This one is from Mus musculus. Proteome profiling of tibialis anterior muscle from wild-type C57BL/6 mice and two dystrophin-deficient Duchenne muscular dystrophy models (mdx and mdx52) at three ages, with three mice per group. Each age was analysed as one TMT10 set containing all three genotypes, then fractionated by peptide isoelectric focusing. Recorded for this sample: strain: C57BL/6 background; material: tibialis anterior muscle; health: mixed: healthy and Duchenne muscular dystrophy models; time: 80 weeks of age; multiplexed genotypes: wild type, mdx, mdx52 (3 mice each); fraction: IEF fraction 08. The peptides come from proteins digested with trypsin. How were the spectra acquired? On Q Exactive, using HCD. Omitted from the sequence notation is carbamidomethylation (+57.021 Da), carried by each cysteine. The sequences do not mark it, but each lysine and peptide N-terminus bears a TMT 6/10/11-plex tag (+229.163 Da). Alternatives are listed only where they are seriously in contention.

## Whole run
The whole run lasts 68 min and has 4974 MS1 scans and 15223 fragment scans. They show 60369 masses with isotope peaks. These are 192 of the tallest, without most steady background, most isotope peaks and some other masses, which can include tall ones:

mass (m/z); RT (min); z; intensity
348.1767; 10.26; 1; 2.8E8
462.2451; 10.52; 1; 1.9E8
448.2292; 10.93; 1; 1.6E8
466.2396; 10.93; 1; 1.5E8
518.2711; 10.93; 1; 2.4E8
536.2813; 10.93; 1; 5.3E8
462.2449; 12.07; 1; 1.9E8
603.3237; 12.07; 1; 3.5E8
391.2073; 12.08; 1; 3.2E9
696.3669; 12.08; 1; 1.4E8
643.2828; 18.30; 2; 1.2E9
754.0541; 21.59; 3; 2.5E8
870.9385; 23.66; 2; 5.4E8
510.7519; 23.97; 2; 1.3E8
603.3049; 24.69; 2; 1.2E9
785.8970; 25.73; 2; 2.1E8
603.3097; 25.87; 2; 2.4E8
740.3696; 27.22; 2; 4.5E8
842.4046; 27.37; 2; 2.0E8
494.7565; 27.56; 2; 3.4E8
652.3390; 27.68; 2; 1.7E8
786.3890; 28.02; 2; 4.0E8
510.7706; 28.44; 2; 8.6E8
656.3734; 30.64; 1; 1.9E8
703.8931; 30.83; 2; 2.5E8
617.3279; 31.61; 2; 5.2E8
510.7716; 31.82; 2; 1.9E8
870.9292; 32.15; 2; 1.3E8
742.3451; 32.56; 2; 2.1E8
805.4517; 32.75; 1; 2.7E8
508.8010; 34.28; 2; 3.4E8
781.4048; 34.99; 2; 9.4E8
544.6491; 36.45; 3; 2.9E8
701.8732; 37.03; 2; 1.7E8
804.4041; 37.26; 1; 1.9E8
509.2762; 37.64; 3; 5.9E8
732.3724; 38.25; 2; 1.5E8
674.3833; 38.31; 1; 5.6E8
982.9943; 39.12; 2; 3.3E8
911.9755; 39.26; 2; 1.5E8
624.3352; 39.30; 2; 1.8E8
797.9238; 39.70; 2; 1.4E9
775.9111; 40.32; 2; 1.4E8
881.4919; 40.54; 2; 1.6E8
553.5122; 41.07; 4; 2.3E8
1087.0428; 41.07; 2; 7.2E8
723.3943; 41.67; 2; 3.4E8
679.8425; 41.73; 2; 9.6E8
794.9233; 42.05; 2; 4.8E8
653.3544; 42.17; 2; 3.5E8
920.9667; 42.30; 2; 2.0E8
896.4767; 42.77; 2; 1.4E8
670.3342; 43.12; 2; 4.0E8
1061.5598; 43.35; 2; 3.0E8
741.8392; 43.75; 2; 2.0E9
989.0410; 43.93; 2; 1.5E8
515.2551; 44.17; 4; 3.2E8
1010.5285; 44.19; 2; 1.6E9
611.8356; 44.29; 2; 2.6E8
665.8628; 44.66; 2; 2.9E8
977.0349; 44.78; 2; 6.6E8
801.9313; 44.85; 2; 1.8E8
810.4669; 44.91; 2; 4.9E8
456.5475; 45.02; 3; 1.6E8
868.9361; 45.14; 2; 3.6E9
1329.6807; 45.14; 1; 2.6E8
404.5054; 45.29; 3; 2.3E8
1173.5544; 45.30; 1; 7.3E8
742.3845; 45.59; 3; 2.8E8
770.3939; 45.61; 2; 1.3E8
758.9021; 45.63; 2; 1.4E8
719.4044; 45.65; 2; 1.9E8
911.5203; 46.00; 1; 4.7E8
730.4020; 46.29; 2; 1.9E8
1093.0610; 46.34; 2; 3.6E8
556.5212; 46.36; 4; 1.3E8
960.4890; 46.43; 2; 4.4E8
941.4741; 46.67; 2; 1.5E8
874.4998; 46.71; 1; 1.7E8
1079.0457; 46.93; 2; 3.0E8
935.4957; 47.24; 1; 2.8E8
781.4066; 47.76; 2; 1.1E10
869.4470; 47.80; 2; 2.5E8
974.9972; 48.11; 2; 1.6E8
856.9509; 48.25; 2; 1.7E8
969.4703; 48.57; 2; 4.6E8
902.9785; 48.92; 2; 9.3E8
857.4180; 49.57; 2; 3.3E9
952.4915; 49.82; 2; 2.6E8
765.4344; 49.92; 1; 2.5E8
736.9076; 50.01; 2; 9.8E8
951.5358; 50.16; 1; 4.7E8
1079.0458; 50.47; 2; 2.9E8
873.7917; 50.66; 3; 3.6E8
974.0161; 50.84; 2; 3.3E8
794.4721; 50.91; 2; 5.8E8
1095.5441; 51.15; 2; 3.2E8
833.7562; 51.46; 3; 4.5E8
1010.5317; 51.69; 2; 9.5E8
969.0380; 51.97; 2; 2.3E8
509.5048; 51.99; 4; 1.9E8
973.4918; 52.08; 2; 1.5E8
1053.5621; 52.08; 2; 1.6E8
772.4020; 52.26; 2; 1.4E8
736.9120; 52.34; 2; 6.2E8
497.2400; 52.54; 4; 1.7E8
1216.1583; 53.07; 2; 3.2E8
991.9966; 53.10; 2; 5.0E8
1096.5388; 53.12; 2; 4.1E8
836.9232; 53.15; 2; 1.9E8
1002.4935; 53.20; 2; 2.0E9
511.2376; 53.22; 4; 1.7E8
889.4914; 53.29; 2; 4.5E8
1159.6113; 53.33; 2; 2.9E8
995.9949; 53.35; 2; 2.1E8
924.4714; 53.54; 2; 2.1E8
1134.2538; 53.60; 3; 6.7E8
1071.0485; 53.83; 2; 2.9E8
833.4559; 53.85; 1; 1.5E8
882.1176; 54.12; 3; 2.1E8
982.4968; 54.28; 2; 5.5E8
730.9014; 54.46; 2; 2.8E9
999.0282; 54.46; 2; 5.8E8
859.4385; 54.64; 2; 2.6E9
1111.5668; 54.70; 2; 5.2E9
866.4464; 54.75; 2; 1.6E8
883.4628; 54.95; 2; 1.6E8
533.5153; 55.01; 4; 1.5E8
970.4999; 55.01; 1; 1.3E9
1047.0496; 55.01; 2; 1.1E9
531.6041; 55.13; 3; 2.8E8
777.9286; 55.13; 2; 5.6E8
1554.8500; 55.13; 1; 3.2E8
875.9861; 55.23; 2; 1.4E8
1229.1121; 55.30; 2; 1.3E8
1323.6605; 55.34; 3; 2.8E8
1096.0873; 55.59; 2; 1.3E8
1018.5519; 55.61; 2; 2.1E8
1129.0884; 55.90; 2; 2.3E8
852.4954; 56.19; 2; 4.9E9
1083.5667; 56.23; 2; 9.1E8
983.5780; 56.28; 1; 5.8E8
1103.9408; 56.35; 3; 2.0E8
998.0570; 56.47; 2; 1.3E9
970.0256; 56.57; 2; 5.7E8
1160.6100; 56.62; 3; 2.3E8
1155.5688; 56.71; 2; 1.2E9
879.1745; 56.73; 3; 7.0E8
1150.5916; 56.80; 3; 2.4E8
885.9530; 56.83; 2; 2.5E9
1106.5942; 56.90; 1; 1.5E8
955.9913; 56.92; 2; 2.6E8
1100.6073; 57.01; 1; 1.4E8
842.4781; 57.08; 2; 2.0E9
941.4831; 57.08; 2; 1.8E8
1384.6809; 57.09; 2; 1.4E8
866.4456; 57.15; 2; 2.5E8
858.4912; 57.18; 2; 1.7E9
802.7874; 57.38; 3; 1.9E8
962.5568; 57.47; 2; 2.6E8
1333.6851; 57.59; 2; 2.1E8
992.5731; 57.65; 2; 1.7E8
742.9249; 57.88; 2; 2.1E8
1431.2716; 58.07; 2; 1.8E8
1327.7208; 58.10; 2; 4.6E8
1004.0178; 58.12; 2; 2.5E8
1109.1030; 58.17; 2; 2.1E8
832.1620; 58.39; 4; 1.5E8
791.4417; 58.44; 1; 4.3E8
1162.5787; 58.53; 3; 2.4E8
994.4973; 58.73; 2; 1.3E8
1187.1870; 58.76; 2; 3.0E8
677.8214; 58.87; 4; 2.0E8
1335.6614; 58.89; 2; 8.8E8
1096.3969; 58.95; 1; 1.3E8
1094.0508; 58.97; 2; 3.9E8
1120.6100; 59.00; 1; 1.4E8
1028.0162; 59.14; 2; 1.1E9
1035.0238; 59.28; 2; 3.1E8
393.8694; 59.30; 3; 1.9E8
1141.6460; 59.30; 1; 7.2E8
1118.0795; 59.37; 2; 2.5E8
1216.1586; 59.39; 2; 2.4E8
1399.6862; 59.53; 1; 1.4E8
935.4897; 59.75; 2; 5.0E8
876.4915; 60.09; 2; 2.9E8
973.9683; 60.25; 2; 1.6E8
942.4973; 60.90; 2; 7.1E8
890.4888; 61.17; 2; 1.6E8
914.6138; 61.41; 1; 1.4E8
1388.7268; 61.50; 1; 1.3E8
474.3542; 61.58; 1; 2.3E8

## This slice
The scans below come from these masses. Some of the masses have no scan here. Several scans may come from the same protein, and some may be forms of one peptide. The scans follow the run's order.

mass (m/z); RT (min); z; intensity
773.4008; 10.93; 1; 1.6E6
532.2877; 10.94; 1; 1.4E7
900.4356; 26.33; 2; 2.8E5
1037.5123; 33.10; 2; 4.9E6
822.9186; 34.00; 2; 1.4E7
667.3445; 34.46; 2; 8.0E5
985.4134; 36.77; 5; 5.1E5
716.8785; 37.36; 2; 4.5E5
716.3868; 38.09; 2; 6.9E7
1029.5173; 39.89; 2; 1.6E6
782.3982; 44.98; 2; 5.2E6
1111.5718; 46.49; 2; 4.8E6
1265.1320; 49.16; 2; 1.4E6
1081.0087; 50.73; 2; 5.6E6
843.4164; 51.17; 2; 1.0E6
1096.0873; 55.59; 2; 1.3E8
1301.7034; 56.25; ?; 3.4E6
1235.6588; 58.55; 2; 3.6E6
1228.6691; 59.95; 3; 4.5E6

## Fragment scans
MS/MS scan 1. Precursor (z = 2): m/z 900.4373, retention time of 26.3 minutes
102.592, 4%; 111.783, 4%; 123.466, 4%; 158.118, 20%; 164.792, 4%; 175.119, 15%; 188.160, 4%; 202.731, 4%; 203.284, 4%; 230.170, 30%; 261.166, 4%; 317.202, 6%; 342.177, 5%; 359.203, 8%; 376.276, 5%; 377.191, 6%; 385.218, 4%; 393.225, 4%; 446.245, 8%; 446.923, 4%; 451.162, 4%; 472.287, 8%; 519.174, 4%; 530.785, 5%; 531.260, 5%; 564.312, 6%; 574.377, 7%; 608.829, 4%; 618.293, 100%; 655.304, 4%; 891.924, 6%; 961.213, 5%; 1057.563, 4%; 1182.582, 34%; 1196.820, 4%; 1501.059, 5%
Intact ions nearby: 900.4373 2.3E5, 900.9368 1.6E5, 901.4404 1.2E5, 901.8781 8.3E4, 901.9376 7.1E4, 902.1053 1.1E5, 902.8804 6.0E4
Top hit: SEGDPSNGPEELPSR (fairly confident, 90%)
From: Raftlin (Rftn1, Q6A0D4)
Peak labels: 175.119 y1, 230.170 tag ion, 317.202 b1, 342.177 y3-NH3, 359.203 y3, 446.245 b2, 472.287 y4, 618.293 b4, 891.924 p-NH3^2, 1182.582 y11

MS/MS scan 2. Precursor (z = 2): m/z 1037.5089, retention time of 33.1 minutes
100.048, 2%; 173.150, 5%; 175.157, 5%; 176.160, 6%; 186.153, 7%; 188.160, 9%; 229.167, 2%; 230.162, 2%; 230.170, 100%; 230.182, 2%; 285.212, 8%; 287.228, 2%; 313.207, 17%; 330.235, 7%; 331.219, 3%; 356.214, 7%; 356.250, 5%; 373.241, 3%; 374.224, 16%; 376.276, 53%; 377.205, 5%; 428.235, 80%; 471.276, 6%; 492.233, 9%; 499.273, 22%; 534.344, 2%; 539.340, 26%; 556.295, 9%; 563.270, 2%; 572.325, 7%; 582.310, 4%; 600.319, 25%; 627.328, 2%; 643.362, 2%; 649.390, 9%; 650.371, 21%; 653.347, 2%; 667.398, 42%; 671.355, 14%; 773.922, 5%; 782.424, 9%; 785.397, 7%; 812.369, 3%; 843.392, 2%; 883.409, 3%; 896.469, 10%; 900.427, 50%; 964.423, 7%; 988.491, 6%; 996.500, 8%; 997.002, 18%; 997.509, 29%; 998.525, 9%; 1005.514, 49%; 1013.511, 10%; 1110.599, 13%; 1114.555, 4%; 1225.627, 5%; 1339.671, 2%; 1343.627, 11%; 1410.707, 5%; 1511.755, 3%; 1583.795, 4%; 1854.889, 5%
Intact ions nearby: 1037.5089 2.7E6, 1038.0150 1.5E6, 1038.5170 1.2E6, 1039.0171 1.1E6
Top hit: M[+15.9949]DATANDITNDQYK (confident, 99%)
From: Protein disulfide-isomerase A4 (Pdia4, P08003)
Peak labels: 230.170 tag ion, 376.276 y1, 377.205 b1, 428.235 b2-CH4SO, 492.233 b2, 499.273 b3-CH4SO, 539.340 y2, 563.270 b3, 600.319 b4-CH4SO, 649.390 y3-H2O, 650.371 y3-NH3, 667.398 y3, 671.355 b5-CH4SO, 782.424 y4, 785.397 b6-CH4SO, 896.469 y5, 900.427 b7-CH4SO, 964.423 b7, 997.509 y6, 1005.514 p-CH4SO^2, 1013.511 b8-CH4SO, 1110.599 y7, 1114.555 b9-CH4SO, 1225.627 y8, 1339.671 y9, 1343.627 b11-CH4SO, 1410.707 y10, 1511.755 y11

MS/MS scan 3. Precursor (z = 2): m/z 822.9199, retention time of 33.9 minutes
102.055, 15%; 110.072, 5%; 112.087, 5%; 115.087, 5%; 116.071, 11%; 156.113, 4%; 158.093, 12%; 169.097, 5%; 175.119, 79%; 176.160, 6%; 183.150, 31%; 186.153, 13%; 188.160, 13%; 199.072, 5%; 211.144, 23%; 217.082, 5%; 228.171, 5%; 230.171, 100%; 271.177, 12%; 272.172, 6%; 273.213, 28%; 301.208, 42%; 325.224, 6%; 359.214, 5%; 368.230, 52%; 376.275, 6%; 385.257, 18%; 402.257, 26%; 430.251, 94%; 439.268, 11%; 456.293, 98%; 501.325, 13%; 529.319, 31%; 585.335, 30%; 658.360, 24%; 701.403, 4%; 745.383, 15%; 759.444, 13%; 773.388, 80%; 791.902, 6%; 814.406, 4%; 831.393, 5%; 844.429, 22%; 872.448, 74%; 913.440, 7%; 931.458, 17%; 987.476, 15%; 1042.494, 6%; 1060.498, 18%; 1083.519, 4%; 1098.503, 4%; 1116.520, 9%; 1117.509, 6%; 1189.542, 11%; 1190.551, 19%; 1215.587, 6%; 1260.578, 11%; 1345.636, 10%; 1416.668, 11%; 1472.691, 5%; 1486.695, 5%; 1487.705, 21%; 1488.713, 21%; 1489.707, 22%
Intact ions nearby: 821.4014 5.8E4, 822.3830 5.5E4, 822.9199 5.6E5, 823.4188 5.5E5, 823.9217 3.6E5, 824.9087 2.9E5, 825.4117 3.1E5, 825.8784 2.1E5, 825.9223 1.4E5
Top hit: AEVEDASEEAPLR (confident, 99%)
From: Sarcalumenin (Srl, Q7TQ48)
Peak labels: 102.055 imm(E), 112.087 imm(R-NH3), 158.093 y1-NH3, 169.097 AP internal, 175.119 y1, 183.150 PL-CO internal, 199.072 SE-H2O internal, 211.144 PL internal, 217.082 SE internal, 230.171 tag ion, 271.177 y2-NH3, 273.213 a1, 301.208 b1, 368.230 y3-NH3, 385.257 y3, 402.257 a2, 430.251 b2, 439.268 y4-NH3, 456.293 y4, 501.325 a3, 529.319 b3, 585.335 y5, 658.360 b4, 773.388 b5, 814.406 p-NH3^2, 844.429 b6, 872.448 y8, 913.440 b7-H2O, 931.458 b7, 987.476 y9, 1042.494 b8-H2O, 1060.498 b8, 1098.503 y10-H2O, 1116.520 y10, 1189.542 b9, 1215.587 y11, 1260.578 b10

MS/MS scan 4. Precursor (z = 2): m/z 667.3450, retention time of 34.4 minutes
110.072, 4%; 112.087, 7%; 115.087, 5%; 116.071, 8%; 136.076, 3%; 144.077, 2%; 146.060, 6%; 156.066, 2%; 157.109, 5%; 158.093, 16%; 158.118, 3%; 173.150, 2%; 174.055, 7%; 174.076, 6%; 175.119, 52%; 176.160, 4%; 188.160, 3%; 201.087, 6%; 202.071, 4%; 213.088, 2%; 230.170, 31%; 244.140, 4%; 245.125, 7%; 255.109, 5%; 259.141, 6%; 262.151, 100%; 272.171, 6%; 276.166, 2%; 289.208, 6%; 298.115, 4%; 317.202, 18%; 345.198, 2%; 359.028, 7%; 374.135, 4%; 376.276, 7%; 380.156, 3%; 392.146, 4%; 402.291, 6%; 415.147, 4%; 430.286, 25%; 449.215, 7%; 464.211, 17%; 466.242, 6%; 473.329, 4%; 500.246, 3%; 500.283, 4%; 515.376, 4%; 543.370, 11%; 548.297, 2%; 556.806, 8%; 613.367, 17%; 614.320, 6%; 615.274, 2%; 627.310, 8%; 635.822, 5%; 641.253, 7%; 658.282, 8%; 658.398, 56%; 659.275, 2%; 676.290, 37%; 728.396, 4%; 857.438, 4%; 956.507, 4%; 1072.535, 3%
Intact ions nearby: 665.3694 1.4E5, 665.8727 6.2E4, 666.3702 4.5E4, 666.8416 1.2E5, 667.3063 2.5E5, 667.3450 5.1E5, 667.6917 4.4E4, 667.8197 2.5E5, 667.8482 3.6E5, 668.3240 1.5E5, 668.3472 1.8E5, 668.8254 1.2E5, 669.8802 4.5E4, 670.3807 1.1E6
Top hit: SLIDPDSDSR (confident, 99%)
From: NEDD4-like E3 ubiquitin-protein ligase WWP1 (Wwp1, Q8BZZ3)
Peak labels: 112.087 imm(R-NH3), 157.109 y1-H2O, 158.093 y1-NH3, 175.119 y1, 213.088 DP internal, 230.170 tag ion, 244.140 y2-H2O, 245.125 y2-NH3, 262.151 y2, 289.208 a1, 317.202 b1, 402.291 a2, 415.147 DPDS internal, 430.286 b2, 464.211 y4, 500.246 y9-H2O^2, 515.376 a3, 543.370 b3, 658.282 y6-H2O, 658.398 b4, 676.290 y6, 1072.535 b8

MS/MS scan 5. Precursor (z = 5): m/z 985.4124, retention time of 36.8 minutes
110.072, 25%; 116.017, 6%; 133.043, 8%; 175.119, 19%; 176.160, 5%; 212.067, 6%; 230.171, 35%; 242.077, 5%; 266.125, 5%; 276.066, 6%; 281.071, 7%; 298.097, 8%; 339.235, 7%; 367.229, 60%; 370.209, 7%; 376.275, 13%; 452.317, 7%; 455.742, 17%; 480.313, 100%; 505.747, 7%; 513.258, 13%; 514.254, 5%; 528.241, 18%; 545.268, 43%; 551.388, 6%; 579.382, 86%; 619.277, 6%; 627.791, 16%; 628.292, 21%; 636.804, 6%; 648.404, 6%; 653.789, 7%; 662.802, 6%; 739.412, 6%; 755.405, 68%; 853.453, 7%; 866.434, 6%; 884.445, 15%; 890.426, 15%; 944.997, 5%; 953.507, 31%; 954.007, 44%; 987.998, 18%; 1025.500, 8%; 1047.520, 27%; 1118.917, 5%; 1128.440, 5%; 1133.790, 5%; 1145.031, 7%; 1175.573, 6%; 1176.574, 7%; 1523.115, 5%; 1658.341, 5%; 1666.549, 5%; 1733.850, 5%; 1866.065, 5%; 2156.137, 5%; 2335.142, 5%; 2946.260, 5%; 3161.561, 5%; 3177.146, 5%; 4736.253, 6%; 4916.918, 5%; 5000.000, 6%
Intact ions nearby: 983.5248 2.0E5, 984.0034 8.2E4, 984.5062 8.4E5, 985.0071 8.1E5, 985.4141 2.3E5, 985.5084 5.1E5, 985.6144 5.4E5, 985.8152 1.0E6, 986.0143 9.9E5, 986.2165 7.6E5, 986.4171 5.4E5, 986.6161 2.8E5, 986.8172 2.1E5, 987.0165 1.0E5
Top hit: HLVCNGDNDCLDGSDESDCEDVRVTEDDCHQYEPIPGSER (fairly confident, 90%)
From: Complement component C8 alpha chain (C8a, Q8K182)
Peak labels: 110.072 imm(H), 133.043 imm(C(cam)), 175.119 y1, 230.171 tag ion, 266.125 HQ internal, 276.066 DC internal, 298.097 CH internal, 339.235 a1, 367.229 b1, 370.209 b4^2, 452.317 a2, 455.742 b6^2, 480.313 b2, 513.258 b7^2, 528.241 y5-NH3, 545.268 y5, 551.388 a3, 579.382 b3, 619.277 b9-NH3^2, 627.791 b9^2, 628.292 b9^2 13C, 739.412 b4, 755.405 y7, 853.453 b5, 866.434 y8-H2O, 884.445 y8, 1025.500 b7, 1047.520 y9, 1175.573 y10, 1176.574 y10 13C

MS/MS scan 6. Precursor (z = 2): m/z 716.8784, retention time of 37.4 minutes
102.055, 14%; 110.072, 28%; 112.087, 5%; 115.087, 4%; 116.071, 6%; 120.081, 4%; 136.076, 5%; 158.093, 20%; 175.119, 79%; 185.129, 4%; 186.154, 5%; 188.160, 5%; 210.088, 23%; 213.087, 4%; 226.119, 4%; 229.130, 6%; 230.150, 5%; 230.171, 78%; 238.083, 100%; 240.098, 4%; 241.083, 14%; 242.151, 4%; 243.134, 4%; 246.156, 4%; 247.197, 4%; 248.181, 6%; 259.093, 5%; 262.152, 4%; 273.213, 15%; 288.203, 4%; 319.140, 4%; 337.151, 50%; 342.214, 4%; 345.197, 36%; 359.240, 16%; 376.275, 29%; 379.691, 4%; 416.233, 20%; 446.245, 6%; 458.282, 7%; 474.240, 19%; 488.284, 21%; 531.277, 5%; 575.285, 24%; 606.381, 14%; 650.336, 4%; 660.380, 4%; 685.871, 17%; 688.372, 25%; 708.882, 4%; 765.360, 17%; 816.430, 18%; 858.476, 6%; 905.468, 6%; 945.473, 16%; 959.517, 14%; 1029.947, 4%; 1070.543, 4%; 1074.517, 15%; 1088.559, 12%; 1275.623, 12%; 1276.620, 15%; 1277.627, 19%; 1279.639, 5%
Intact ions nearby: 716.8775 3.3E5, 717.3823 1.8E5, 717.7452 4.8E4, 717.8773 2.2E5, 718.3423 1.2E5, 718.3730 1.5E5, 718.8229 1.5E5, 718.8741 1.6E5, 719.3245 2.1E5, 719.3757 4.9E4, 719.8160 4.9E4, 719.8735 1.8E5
Top hit: DQ[+0.9840]TLQEELAR (confident, 99%)
From: Alpha-actinin-3 (Actn3, O88990)
Peak labels: 102.055 imm(E), 112.087 imm(R-NH3), 158.093 y1-NH3, 175.119 y1, 229.130 y2-NH3, 230.171 tag ion, 246.156 y2, 342.214 y3-NH3, 345.197 b1, 359.240 y3, 446.245 a2, 474.240 b2, 488.284 y4, 575.285 b3, 660.380 a4, 688.372 b4, 816.430 b5, 858.476 y7, 945.473 b6, 959.517 y8, 1070.543 y9-H2O, 1074.517 b7, 1088.559 y9

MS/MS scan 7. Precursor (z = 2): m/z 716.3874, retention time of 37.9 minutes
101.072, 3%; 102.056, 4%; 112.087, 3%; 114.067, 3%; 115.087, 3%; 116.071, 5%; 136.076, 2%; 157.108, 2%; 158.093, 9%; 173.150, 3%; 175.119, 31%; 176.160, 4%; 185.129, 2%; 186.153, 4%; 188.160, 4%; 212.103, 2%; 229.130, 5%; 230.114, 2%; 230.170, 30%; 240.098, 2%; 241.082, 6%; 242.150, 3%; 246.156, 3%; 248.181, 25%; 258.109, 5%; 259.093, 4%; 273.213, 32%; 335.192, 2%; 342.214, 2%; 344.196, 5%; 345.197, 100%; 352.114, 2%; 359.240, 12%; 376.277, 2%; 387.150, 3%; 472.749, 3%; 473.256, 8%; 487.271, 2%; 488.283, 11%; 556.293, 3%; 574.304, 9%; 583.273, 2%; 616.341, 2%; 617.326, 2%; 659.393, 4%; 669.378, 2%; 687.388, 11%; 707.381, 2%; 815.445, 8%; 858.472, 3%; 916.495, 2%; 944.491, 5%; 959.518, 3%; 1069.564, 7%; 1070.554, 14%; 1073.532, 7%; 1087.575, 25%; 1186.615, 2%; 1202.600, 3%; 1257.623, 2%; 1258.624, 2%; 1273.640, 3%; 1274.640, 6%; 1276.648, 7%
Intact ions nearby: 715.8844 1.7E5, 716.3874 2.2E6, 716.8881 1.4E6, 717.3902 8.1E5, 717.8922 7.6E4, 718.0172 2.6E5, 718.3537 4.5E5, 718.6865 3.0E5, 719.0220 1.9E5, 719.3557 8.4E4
Relative to scan 6, the neutral mass is about 0.98 Da lighter. Shared peaks include that scan's b1, y1, y2, y3, y4, y7 and y8. Shifted by that mass: scan 6's b2 to 473.256, b3 to 574.304, b4 to 687.388, b5 to 815.445, b6 to 944.491.
Top hit: DQTLQEELAR (confident, 99%)
From: Alpha-actinin-3 (Actn3, O88990)
Peak labels: 101.072 imm(Q), 102.056 imm(E), 112.087 imm(R-NH3), 157.108 y1-H2O, 158.093 y1-NH3, 175.119 y1, 185.129 LA internal, 212.103 QT-H2O internal, 229.130 y2-NH3, 230.114 QT internal, 230.170 tag ion, 240.098 QE-H2O internal, 241.082 EE-H2O internal, 242.150 LQ internal, 246.156 y2, 258.109 QE internal, 259.093 EE internal, 342.214 y3-NH3, 345.197 b1, 359.240 y3, 387.150 QEE internal, 473.256 b2, 488.283 y4, 556.293 b3-H2O, 574.304 b3, 617.326 y5, 659.393 a4, 669.378 b4-H2O, 687.388 b4, 707.381 p-H2O^2, 815.445 b5, 858.472 y7, 916.495 a6, 944.491 b6, 959.518 y8, 1069.564 y9-H2O, 1070.554 y9-NH3, 1073.532 b7, 1087.575 y9, 1186.615 b8

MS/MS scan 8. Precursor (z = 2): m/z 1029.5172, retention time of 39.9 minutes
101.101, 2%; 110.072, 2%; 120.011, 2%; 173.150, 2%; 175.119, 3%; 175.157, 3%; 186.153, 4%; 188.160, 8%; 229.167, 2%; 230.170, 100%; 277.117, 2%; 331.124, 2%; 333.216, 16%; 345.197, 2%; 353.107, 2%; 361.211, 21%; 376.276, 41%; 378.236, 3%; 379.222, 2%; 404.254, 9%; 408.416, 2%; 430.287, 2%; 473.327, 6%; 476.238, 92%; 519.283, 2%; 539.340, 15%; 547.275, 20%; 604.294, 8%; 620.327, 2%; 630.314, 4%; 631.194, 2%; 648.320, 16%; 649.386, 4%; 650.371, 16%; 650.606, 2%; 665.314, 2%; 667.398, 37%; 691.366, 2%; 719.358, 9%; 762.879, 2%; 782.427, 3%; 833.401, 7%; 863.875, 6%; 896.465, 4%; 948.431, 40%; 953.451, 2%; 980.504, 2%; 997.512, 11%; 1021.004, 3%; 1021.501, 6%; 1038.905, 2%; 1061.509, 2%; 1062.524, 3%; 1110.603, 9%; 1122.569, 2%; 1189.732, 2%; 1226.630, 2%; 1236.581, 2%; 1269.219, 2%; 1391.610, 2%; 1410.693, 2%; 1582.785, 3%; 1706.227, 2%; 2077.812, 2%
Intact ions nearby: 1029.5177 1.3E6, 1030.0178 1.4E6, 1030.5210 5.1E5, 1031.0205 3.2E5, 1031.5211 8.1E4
Compared with scan 2, this peptide measures about 15.98 Da lighter. The peaks in common include that scan's y1, y2, y3, y4, y5, y6, y7 and y10. Moved by the same mass: scan 2's b2 to 476.238, b3 to 547.275, b7 to 948.431.
Top hit: MDATANDITNDQYK (confident, 99%)
From: Protein disulfide-isomerase A4 (Pdia4, P08003)
Peak labels: 230.170 tag ion, 331.124 TND internal, 333.216 a1, 361.211 b1, 376.276 y1, 476.238 b2, 519.283 a3, 539.340 y2, 547.275 b3, 620.327 a4, 630.314 b4-H2O, 648.320 b4, 649.386 y3-H2O, 650.371 y3-NH3, 667.398 y3, 691.366 a5, 719.358 b5, 782.427 y4, 833.401 b6, 896.465 y5, 948.431 b7, 980.504 y6-NH3, 997.512 y6, 1021.004 p-NH3^2, 1021.501 p-NH3^2 13C, 1061.509 b8, 1110.603 y7, 1391.610 b11, 1410.693 y10, 1582.785 y12

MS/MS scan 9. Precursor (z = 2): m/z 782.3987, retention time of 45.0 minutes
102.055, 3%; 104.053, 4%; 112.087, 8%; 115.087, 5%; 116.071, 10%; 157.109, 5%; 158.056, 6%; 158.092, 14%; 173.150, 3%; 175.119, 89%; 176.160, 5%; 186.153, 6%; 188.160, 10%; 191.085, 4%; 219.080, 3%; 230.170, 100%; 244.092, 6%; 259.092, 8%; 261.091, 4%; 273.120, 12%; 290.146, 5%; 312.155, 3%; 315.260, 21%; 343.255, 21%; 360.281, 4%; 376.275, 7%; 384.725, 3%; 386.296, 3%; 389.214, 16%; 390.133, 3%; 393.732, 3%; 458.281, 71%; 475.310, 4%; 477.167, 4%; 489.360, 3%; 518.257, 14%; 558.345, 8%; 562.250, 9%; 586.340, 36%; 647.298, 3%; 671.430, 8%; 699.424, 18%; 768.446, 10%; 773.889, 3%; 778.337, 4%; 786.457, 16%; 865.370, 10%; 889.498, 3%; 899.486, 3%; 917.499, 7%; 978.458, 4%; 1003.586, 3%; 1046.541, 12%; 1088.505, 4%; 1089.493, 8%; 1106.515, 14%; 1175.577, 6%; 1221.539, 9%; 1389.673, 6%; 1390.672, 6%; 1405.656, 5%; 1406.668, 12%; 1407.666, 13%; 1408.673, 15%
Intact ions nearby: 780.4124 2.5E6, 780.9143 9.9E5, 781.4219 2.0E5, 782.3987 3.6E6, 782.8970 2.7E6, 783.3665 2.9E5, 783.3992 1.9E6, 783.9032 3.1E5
Top hit: IDQISMEEVDR (confident, 99%)
From: Developmentally-regulated GTP-binding protein 2 (Drg2, Q9QXB9)
Peak labels: 102.055 imm(E), 104.053 imm(M), 112.087 imm(R-NH3), 157.109 y1-H2O, 158.092 y1-NH3, 175.119 y1, 191.085 SM-CO internal, 219.080 SM internal, 230.170 tag ion, 244.092 DQ internal, 259.092 EE internal, 261.091 ME internal, 273.120 y2-NH3, 290.146 y2, 315.260 a1, 343.255 b1, 389.214 y3, 390.133 MEE internal, 458.281 b2, 477.167 SMEE internal, 518.257 y4, 558.345 a3, 586.340 b3, 647.298 y5, 671.430 a4, 699.424 b4, 768.446 b5-H2O, 773.889 p-NH3^2, 778.337 y6, 786.457 b5, 865.370 y7, 889.498 a6, 899.486 b6-H2O, 917.499 b6, 978.458 y8, 1046.541 b7, 1088.505 y9-H2O, 1089.493 y9-NH3, 1106.515 y9, 1175.577 b8, 1221.539 y10, 1389.673 b10, 1390.672 b10 13C

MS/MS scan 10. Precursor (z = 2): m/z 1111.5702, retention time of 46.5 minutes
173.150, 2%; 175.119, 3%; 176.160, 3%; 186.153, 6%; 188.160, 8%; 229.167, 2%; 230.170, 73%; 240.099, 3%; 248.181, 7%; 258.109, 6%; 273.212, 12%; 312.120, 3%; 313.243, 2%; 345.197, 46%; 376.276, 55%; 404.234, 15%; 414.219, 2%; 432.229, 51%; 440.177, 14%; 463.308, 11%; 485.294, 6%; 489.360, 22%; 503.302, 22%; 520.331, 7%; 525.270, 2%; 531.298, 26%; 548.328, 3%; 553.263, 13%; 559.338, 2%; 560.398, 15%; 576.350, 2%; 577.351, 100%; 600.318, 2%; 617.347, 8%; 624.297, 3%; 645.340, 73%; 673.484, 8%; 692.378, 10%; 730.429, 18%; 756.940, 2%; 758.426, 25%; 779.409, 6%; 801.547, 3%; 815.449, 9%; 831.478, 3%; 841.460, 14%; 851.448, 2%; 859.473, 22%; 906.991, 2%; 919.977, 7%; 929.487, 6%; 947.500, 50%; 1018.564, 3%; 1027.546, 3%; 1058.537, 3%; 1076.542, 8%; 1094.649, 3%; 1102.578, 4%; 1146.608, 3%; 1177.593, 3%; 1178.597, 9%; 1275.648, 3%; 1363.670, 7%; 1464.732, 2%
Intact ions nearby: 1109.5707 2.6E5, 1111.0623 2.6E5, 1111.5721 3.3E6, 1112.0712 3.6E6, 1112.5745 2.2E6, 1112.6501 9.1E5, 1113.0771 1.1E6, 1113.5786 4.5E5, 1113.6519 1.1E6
Top hit: DSVNLTWTEPASDGGSK (confident, 99%)
From: Titin (Ttn, A2ASS6)
Peak labels: 230.170 tag ion, 345.197 b1, 376.276 y1, 404.234 a2, 414.219 b2-H2O, 432.229 b2, 463.308 y2, 503.302 a3, 520.331 y3, 531.298 b3, 559.338 y4-H2O, 577.351 y4, 617.347 a4, 645.340 b4, 692.378 y5, 730.429 a5, 758.426 b5, 779.409 y6, 831.478 a6, 841.460 b6-H2O, 859.473 b6, 929.487 y8-H2O, 947.500 y8, 1027.546 b7-H2O, 1058.537 y9-H2O, 1076.542 y9, 1146.608 b8, 1177.593 y10, 1275.648 b9, 1363.670 y11

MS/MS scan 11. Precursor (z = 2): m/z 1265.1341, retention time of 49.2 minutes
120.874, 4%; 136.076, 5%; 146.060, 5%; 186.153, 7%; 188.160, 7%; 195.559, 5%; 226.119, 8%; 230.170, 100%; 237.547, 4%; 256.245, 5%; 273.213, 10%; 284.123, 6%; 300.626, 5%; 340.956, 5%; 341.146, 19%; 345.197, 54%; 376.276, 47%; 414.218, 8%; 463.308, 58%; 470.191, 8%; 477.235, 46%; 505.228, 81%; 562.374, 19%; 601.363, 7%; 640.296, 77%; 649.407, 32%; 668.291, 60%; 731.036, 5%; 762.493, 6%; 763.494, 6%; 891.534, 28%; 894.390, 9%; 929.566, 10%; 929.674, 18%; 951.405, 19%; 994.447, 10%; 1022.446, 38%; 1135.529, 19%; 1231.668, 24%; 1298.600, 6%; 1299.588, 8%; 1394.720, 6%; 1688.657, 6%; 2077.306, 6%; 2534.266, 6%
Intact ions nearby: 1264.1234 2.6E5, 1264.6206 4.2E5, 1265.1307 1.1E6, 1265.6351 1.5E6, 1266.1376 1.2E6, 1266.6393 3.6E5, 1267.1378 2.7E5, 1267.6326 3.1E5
Top hit: DCYPEGAIYPQDELSVSK (confident, 99%)
From: Leucine-rich repeat-containing protein 14B (Lrrc14b, Q3UJB3)
Peak labels: 136.076 imm(Y), 226.119 PQ internal, 230.170 tag ion, 284.123 PEG internal, 341.146 PQD internal, 345.197 b1, 376.276 y1, 463.308 y2, 470.191 PQDE internal, 477.235 a2, 505.228 b2, 562.374 y3, 640.296 a3, 649.407 y4, 668.291 b3, 762.493 y5, 891.534 y6, 894.390 b5, 951.405 b6, 994.447 a7, 1022.446 b7, 1135.529 b8, 1231.668 y9, 1298.600 b9

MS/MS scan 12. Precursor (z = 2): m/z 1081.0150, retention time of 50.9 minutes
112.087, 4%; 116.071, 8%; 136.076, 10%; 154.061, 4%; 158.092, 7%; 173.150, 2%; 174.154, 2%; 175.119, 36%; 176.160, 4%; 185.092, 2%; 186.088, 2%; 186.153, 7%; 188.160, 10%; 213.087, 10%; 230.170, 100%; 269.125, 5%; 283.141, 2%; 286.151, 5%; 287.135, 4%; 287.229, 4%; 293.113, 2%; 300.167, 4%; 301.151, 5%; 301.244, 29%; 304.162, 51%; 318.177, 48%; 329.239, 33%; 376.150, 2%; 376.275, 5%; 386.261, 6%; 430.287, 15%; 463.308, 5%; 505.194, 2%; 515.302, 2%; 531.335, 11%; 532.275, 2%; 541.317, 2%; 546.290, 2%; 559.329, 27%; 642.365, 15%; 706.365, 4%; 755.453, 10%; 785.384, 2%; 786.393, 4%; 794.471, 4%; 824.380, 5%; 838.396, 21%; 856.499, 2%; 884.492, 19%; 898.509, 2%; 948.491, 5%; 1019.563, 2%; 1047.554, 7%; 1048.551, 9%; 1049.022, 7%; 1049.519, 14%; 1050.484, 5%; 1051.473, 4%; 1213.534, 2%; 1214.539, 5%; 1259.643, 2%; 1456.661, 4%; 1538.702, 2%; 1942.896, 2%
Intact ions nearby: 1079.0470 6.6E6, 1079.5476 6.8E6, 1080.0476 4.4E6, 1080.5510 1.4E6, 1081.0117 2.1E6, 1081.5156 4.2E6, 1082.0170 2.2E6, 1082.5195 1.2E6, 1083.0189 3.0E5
Top hit: not identified

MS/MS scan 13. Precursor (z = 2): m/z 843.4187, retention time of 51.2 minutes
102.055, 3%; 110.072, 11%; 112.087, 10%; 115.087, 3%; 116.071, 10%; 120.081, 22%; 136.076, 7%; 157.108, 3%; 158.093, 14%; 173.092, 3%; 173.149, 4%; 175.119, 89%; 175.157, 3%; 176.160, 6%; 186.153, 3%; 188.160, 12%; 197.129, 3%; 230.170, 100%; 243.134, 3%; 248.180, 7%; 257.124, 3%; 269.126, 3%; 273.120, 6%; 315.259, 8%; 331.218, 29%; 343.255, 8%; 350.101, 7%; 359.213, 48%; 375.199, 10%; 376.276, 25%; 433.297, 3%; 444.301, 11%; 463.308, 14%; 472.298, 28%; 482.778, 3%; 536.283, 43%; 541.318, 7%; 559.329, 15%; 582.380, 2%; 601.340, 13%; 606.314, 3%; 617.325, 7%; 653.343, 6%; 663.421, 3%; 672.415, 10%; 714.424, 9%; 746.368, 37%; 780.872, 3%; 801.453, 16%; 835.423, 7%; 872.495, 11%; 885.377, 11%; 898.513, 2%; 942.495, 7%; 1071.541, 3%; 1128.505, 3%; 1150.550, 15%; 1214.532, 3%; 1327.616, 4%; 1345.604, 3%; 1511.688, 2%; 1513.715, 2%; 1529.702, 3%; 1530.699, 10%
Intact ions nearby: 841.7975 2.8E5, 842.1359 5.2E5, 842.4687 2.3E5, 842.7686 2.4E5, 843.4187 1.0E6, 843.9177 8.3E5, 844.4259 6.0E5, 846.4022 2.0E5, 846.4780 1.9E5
Top hit: EISLEAM[+31.9898]DFVDR (fairly confident, 90%)
From: Titin (Ttn, A2ASS6)
Peak labels: 102.055 imm(E), 112.087 imm(R-NH3), 120.081 imm(F), 157.108 y1-H2O, 158.093 y1-NH3, 175.119 y1, 230.170 tag ion, 243.134 LE internal, 273.120 y2-NH3, 331.218 a1, 350.101 AM[+31.9898]D internal, 359.213 b1, 444.301 a2, 472.298 b2, 536.283 y4, 541.318 b3-H2O, 559.329 b3, 672.415 b4, 801.453 b5, 872.495 b6, 885.377 y7, 1150.550 b8, 1214.532 y10, 1327.616 y11

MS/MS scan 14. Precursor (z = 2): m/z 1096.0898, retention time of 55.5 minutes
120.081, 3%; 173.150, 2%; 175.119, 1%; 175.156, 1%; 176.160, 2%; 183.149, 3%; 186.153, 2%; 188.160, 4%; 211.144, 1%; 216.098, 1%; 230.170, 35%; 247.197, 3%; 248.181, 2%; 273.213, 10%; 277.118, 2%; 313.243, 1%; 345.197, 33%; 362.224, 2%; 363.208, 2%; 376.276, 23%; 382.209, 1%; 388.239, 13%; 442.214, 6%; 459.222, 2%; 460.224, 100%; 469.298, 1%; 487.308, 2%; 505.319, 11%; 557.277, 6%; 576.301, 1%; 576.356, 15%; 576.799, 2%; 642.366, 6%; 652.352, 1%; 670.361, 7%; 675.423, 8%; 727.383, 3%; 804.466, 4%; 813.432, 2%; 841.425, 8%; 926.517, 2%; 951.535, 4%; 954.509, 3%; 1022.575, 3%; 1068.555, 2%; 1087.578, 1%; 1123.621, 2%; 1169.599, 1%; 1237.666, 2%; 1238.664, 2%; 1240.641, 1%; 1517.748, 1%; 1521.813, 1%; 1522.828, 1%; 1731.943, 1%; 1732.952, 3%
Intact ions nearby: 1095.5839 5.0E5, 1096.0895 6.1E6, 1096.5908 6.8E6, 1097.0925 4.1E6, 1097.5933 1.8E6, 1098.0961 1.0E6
Top hit: DDPIGNLNTAFEVAEK (confident, 99%)
From: Alpha-actinin-3 (Actn3, O88990)
Peak labels: 120.081 imm(F), 183.149 PI-CO internal, 211.144 PI internal, 216.098 NT internal, 230.170 tag ion, 277.118 FE internal, 345.197 b1, 376.276 y1, 382.209 PIGN internal, 442.214 b2-H2O, 460.224 b2, 487.308 y2-H2O, 505.319 y2, 557.277 b3, 576.356 y3, 642.366 a4, 652.352 b4-H2O, 670.361 b4, 675.423 y4, 727.383 b5, 804.466 y5, 813.432 a6, 841.425 b6, 926.517 a7, 951.535 y6, 954.509 b7, 1022.575 y7, 1068.555 b8, 1087.578 p-NH3^2, 1123.621 y8, 1169.599 b9, 1237.666 y9, 1238.664 y9 13C, 1240.641 b10, 1521.813 y12, 1522.828 y12 13C, 1731.943 y14, 1732.952 y14 13C

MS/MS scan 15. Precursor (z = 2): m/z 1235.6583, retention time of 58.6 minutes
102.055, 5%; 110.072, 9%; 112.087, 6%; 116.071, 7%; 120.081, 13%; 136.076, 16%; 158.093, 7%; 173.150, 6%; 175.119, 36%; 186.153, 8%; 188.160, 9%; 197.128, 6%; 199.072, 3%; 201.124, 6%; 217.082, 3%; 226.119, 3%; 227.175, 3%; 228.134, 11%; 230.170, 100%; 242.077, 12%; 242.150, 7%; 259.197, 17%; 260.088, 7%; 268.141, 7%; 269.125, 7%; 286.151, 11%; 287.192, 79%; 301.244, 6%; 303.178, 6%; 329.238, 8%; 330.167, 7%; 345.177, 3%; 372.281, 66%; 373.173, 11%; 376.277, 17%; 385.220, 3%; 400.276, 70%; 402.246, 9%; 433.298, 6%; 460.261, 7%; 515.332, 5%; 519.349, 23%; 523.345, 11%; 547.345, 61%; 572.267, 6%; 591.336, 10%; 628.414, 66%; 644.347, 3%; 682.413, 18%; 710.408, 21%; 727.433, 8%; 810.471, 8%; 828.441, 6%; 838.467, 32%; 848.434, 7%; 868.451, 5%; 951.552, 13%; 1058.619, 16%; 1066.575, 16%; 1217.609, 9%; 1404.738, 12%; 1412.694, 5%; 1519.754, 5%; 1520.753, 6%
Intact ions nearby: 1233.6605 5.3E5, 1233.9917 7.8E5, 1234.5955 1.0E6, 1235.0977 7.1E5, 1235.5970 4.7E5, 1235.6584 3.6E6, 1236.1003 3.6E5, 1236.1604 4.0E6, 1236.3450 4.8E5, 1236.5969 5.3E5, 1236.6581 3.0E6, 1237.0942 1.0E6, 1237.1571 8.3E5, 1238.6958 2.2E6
Top hit: GIFYQIDSGSDLTTDLIVQR (confident, 99%)
From: Ethanolamine-phosphate cytidylyltransferase (Pcyt2, Q922E4)
Peak labels: 112.087 imm(R-NH3), 120.081 imm(F), 136.076 imm(Y), 158.093 y1-NH3, 175.119 y1, 199.072 TD-H2O internal, 217.082 TD internal, 227.175 LI internal, 228.134 VQ internal, 230.170 tag ion, 242.077 DSG-H2O internal, 242.150 QI internal, 259.197 a1, 260.088 DSG internal, 286.151 y2-NH3, 287.192 b1, 303.178 y2, 330.167 DLT internal, 372.281 a2, 373.173 IDSG internal, 385.220 y3-NH3, 400.276 b2, 402.246 y3, 515.332 y4, 519.349 a3, 547.345 b3, 628.414 y5, 682.413 a4, 710.408 b4, 810.471 a5, 838.467 b5, 951.552 b6, 1058.619 y9, 1066.575 b7, 1404.738 y13, 1412.694 b11, 1519.754 y14, 1520.753 y14 13C

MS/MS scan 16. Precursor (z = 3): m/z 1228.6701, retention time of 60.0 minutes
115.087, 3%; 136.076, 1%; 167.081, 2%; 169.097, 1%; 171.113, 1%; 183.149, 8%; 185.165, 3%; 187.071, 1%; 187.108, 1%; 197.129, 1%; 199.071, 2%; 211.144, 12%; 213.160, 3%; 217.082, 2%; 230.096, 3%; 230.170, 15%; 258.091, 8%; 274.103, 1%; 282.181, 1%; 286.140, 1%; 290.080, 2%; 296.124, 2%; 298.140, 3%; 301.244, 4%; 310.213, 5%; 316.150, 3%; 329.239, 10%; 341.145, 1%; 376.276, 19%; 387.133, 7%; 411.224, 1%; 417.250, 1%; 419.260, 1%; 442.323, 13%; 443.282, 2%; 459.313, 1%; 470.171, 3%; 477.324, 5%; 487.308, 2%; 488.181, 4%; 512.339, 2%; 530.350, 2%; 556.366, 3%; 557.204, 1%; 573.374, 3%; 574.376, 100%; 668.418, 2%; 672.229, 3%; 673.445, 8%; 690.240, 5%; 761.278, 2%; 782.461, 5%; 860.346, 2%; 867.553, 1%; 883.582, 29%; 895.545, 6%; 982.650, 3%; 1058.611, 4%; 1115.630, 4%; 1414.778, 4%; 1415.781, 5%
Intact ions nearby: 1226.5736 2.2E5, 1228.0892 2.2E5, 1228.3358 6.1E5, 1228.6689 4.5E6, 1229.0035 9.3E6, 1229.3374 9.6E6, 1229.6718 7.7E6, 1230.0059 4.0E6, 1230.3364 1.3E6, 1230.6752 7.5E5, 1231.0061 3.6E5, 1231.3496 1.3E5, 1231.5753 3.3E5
Top hit: VLPENIYGIGEPCETSDAVLVSEVPLVPTK (fairly confident, 90%)
From: Titin (Ttn, A2ASS6)
Peak labels: 136.076 imm(Y), 169.097 VS-H2O internal, 171.113 GI internal, 183.149 LP-CO internal, 185.165 VL-CO internal, 187.071 GE internal, 187.108 VS internal, 197.129 VP internal, 199.071 SE-H2O internal, 211.144 LP internal, 213.160 VL internal, 217.082 SE internal, 230.096 PC-CO internal, 230.170 tag ion, 258.091 PC internal, 274.103 SDA internal, 286.140 DAV internal, 290.080 CE internal, 298.140 VSE-H2O internal, 301.244 a1, 310.213 VPL internal, 316.150 VSE internal, 329.239 b1, 341.145 PEN internal, 376.276 y1, 387.133 EPC internal, 442.323 b2, 459.313 y2-H2O, 477.324 y2, 488.181 PCET internal, 556.366 y3-H2O, 574.376 y3, 668.418 b4, 673.445 y4, 690.240 PCETSD internal, 782.461 b5, 867.553 a6, 883.582 y6, 895.545 b6, 982.650 y7, 1058.611 b7, 1115.630 b8, 1414.778 b11, 1415.781 b11 13C

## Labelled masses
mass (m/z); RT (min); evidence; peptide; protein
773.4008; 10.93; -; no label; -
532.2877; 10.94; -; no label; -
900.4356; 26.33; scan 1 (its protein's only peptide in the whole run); SEGDPSNGPEELPSR; Rftn1 (rests on one peptide)
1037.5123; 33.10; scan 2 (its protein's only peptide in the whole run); M[+15.9949]DATANDITNDQYK; Pdia4 (rests on one peptide)
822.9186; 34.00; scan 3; AEVEDASEEAPLR; Srl
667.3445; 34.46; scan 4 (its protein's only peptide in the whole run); SLIDPDSDSR; Wwp1 (rests on one peptide)
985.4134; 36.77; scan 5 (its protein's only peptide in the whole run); HLVCNGDNDCLDGSDESDCEDVRVTEDDCHQYEPIPGSER; C8a (rests on one peptide)
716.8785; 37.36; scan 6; DQ[+0.9840]TLQEELAR; Actn3
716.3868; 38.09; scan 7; DQTLQEELAR; Actn3
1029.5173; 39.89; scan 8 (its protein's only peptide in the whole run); MDATANDITNDQYK; Pdia4 (rests on one peptide)
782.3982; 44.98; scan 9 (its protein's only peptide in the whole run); IDQISMEEVDR; Drg2 (rests on one peptide)
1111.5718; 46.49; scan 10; DSVNLTWTEPASDGGSK; Ttn
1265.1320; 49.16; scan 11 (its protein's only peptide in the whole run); DCYPEGAIYPQDELSVSK; Lrrc14b (rests on one peptide)
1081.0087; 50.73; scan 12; no label; -
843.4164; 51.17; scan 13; EISLEAM[+31.9898]DFVDR; Ttn
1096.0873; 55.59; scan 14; DDPIGNLNTAFEVAEK; Actn3
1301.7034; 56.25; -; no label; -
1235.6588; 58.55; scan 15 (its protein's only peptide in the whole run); GIFYQIDSGSDLTTDLIVQR; Pcyt2 (rests on one peptide)
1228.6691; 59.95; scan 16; VLPENIYGIGEPCETSDAVLVSEVPLVPTK; Ttn

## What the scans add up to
- Scans 6, 7 and 14: 2 peptides of Alpha-actinin-3 (Actn3, O88990). These scans cover residues 212-227 and 628-637 of its 900 residues.
- Scans 10, 13 and 16: 3 peptides of Titin (Ttn, A2ASS6). These scans cover residues 31400-31429, 32925-32941 and 33262-33273 of its 35213 residues.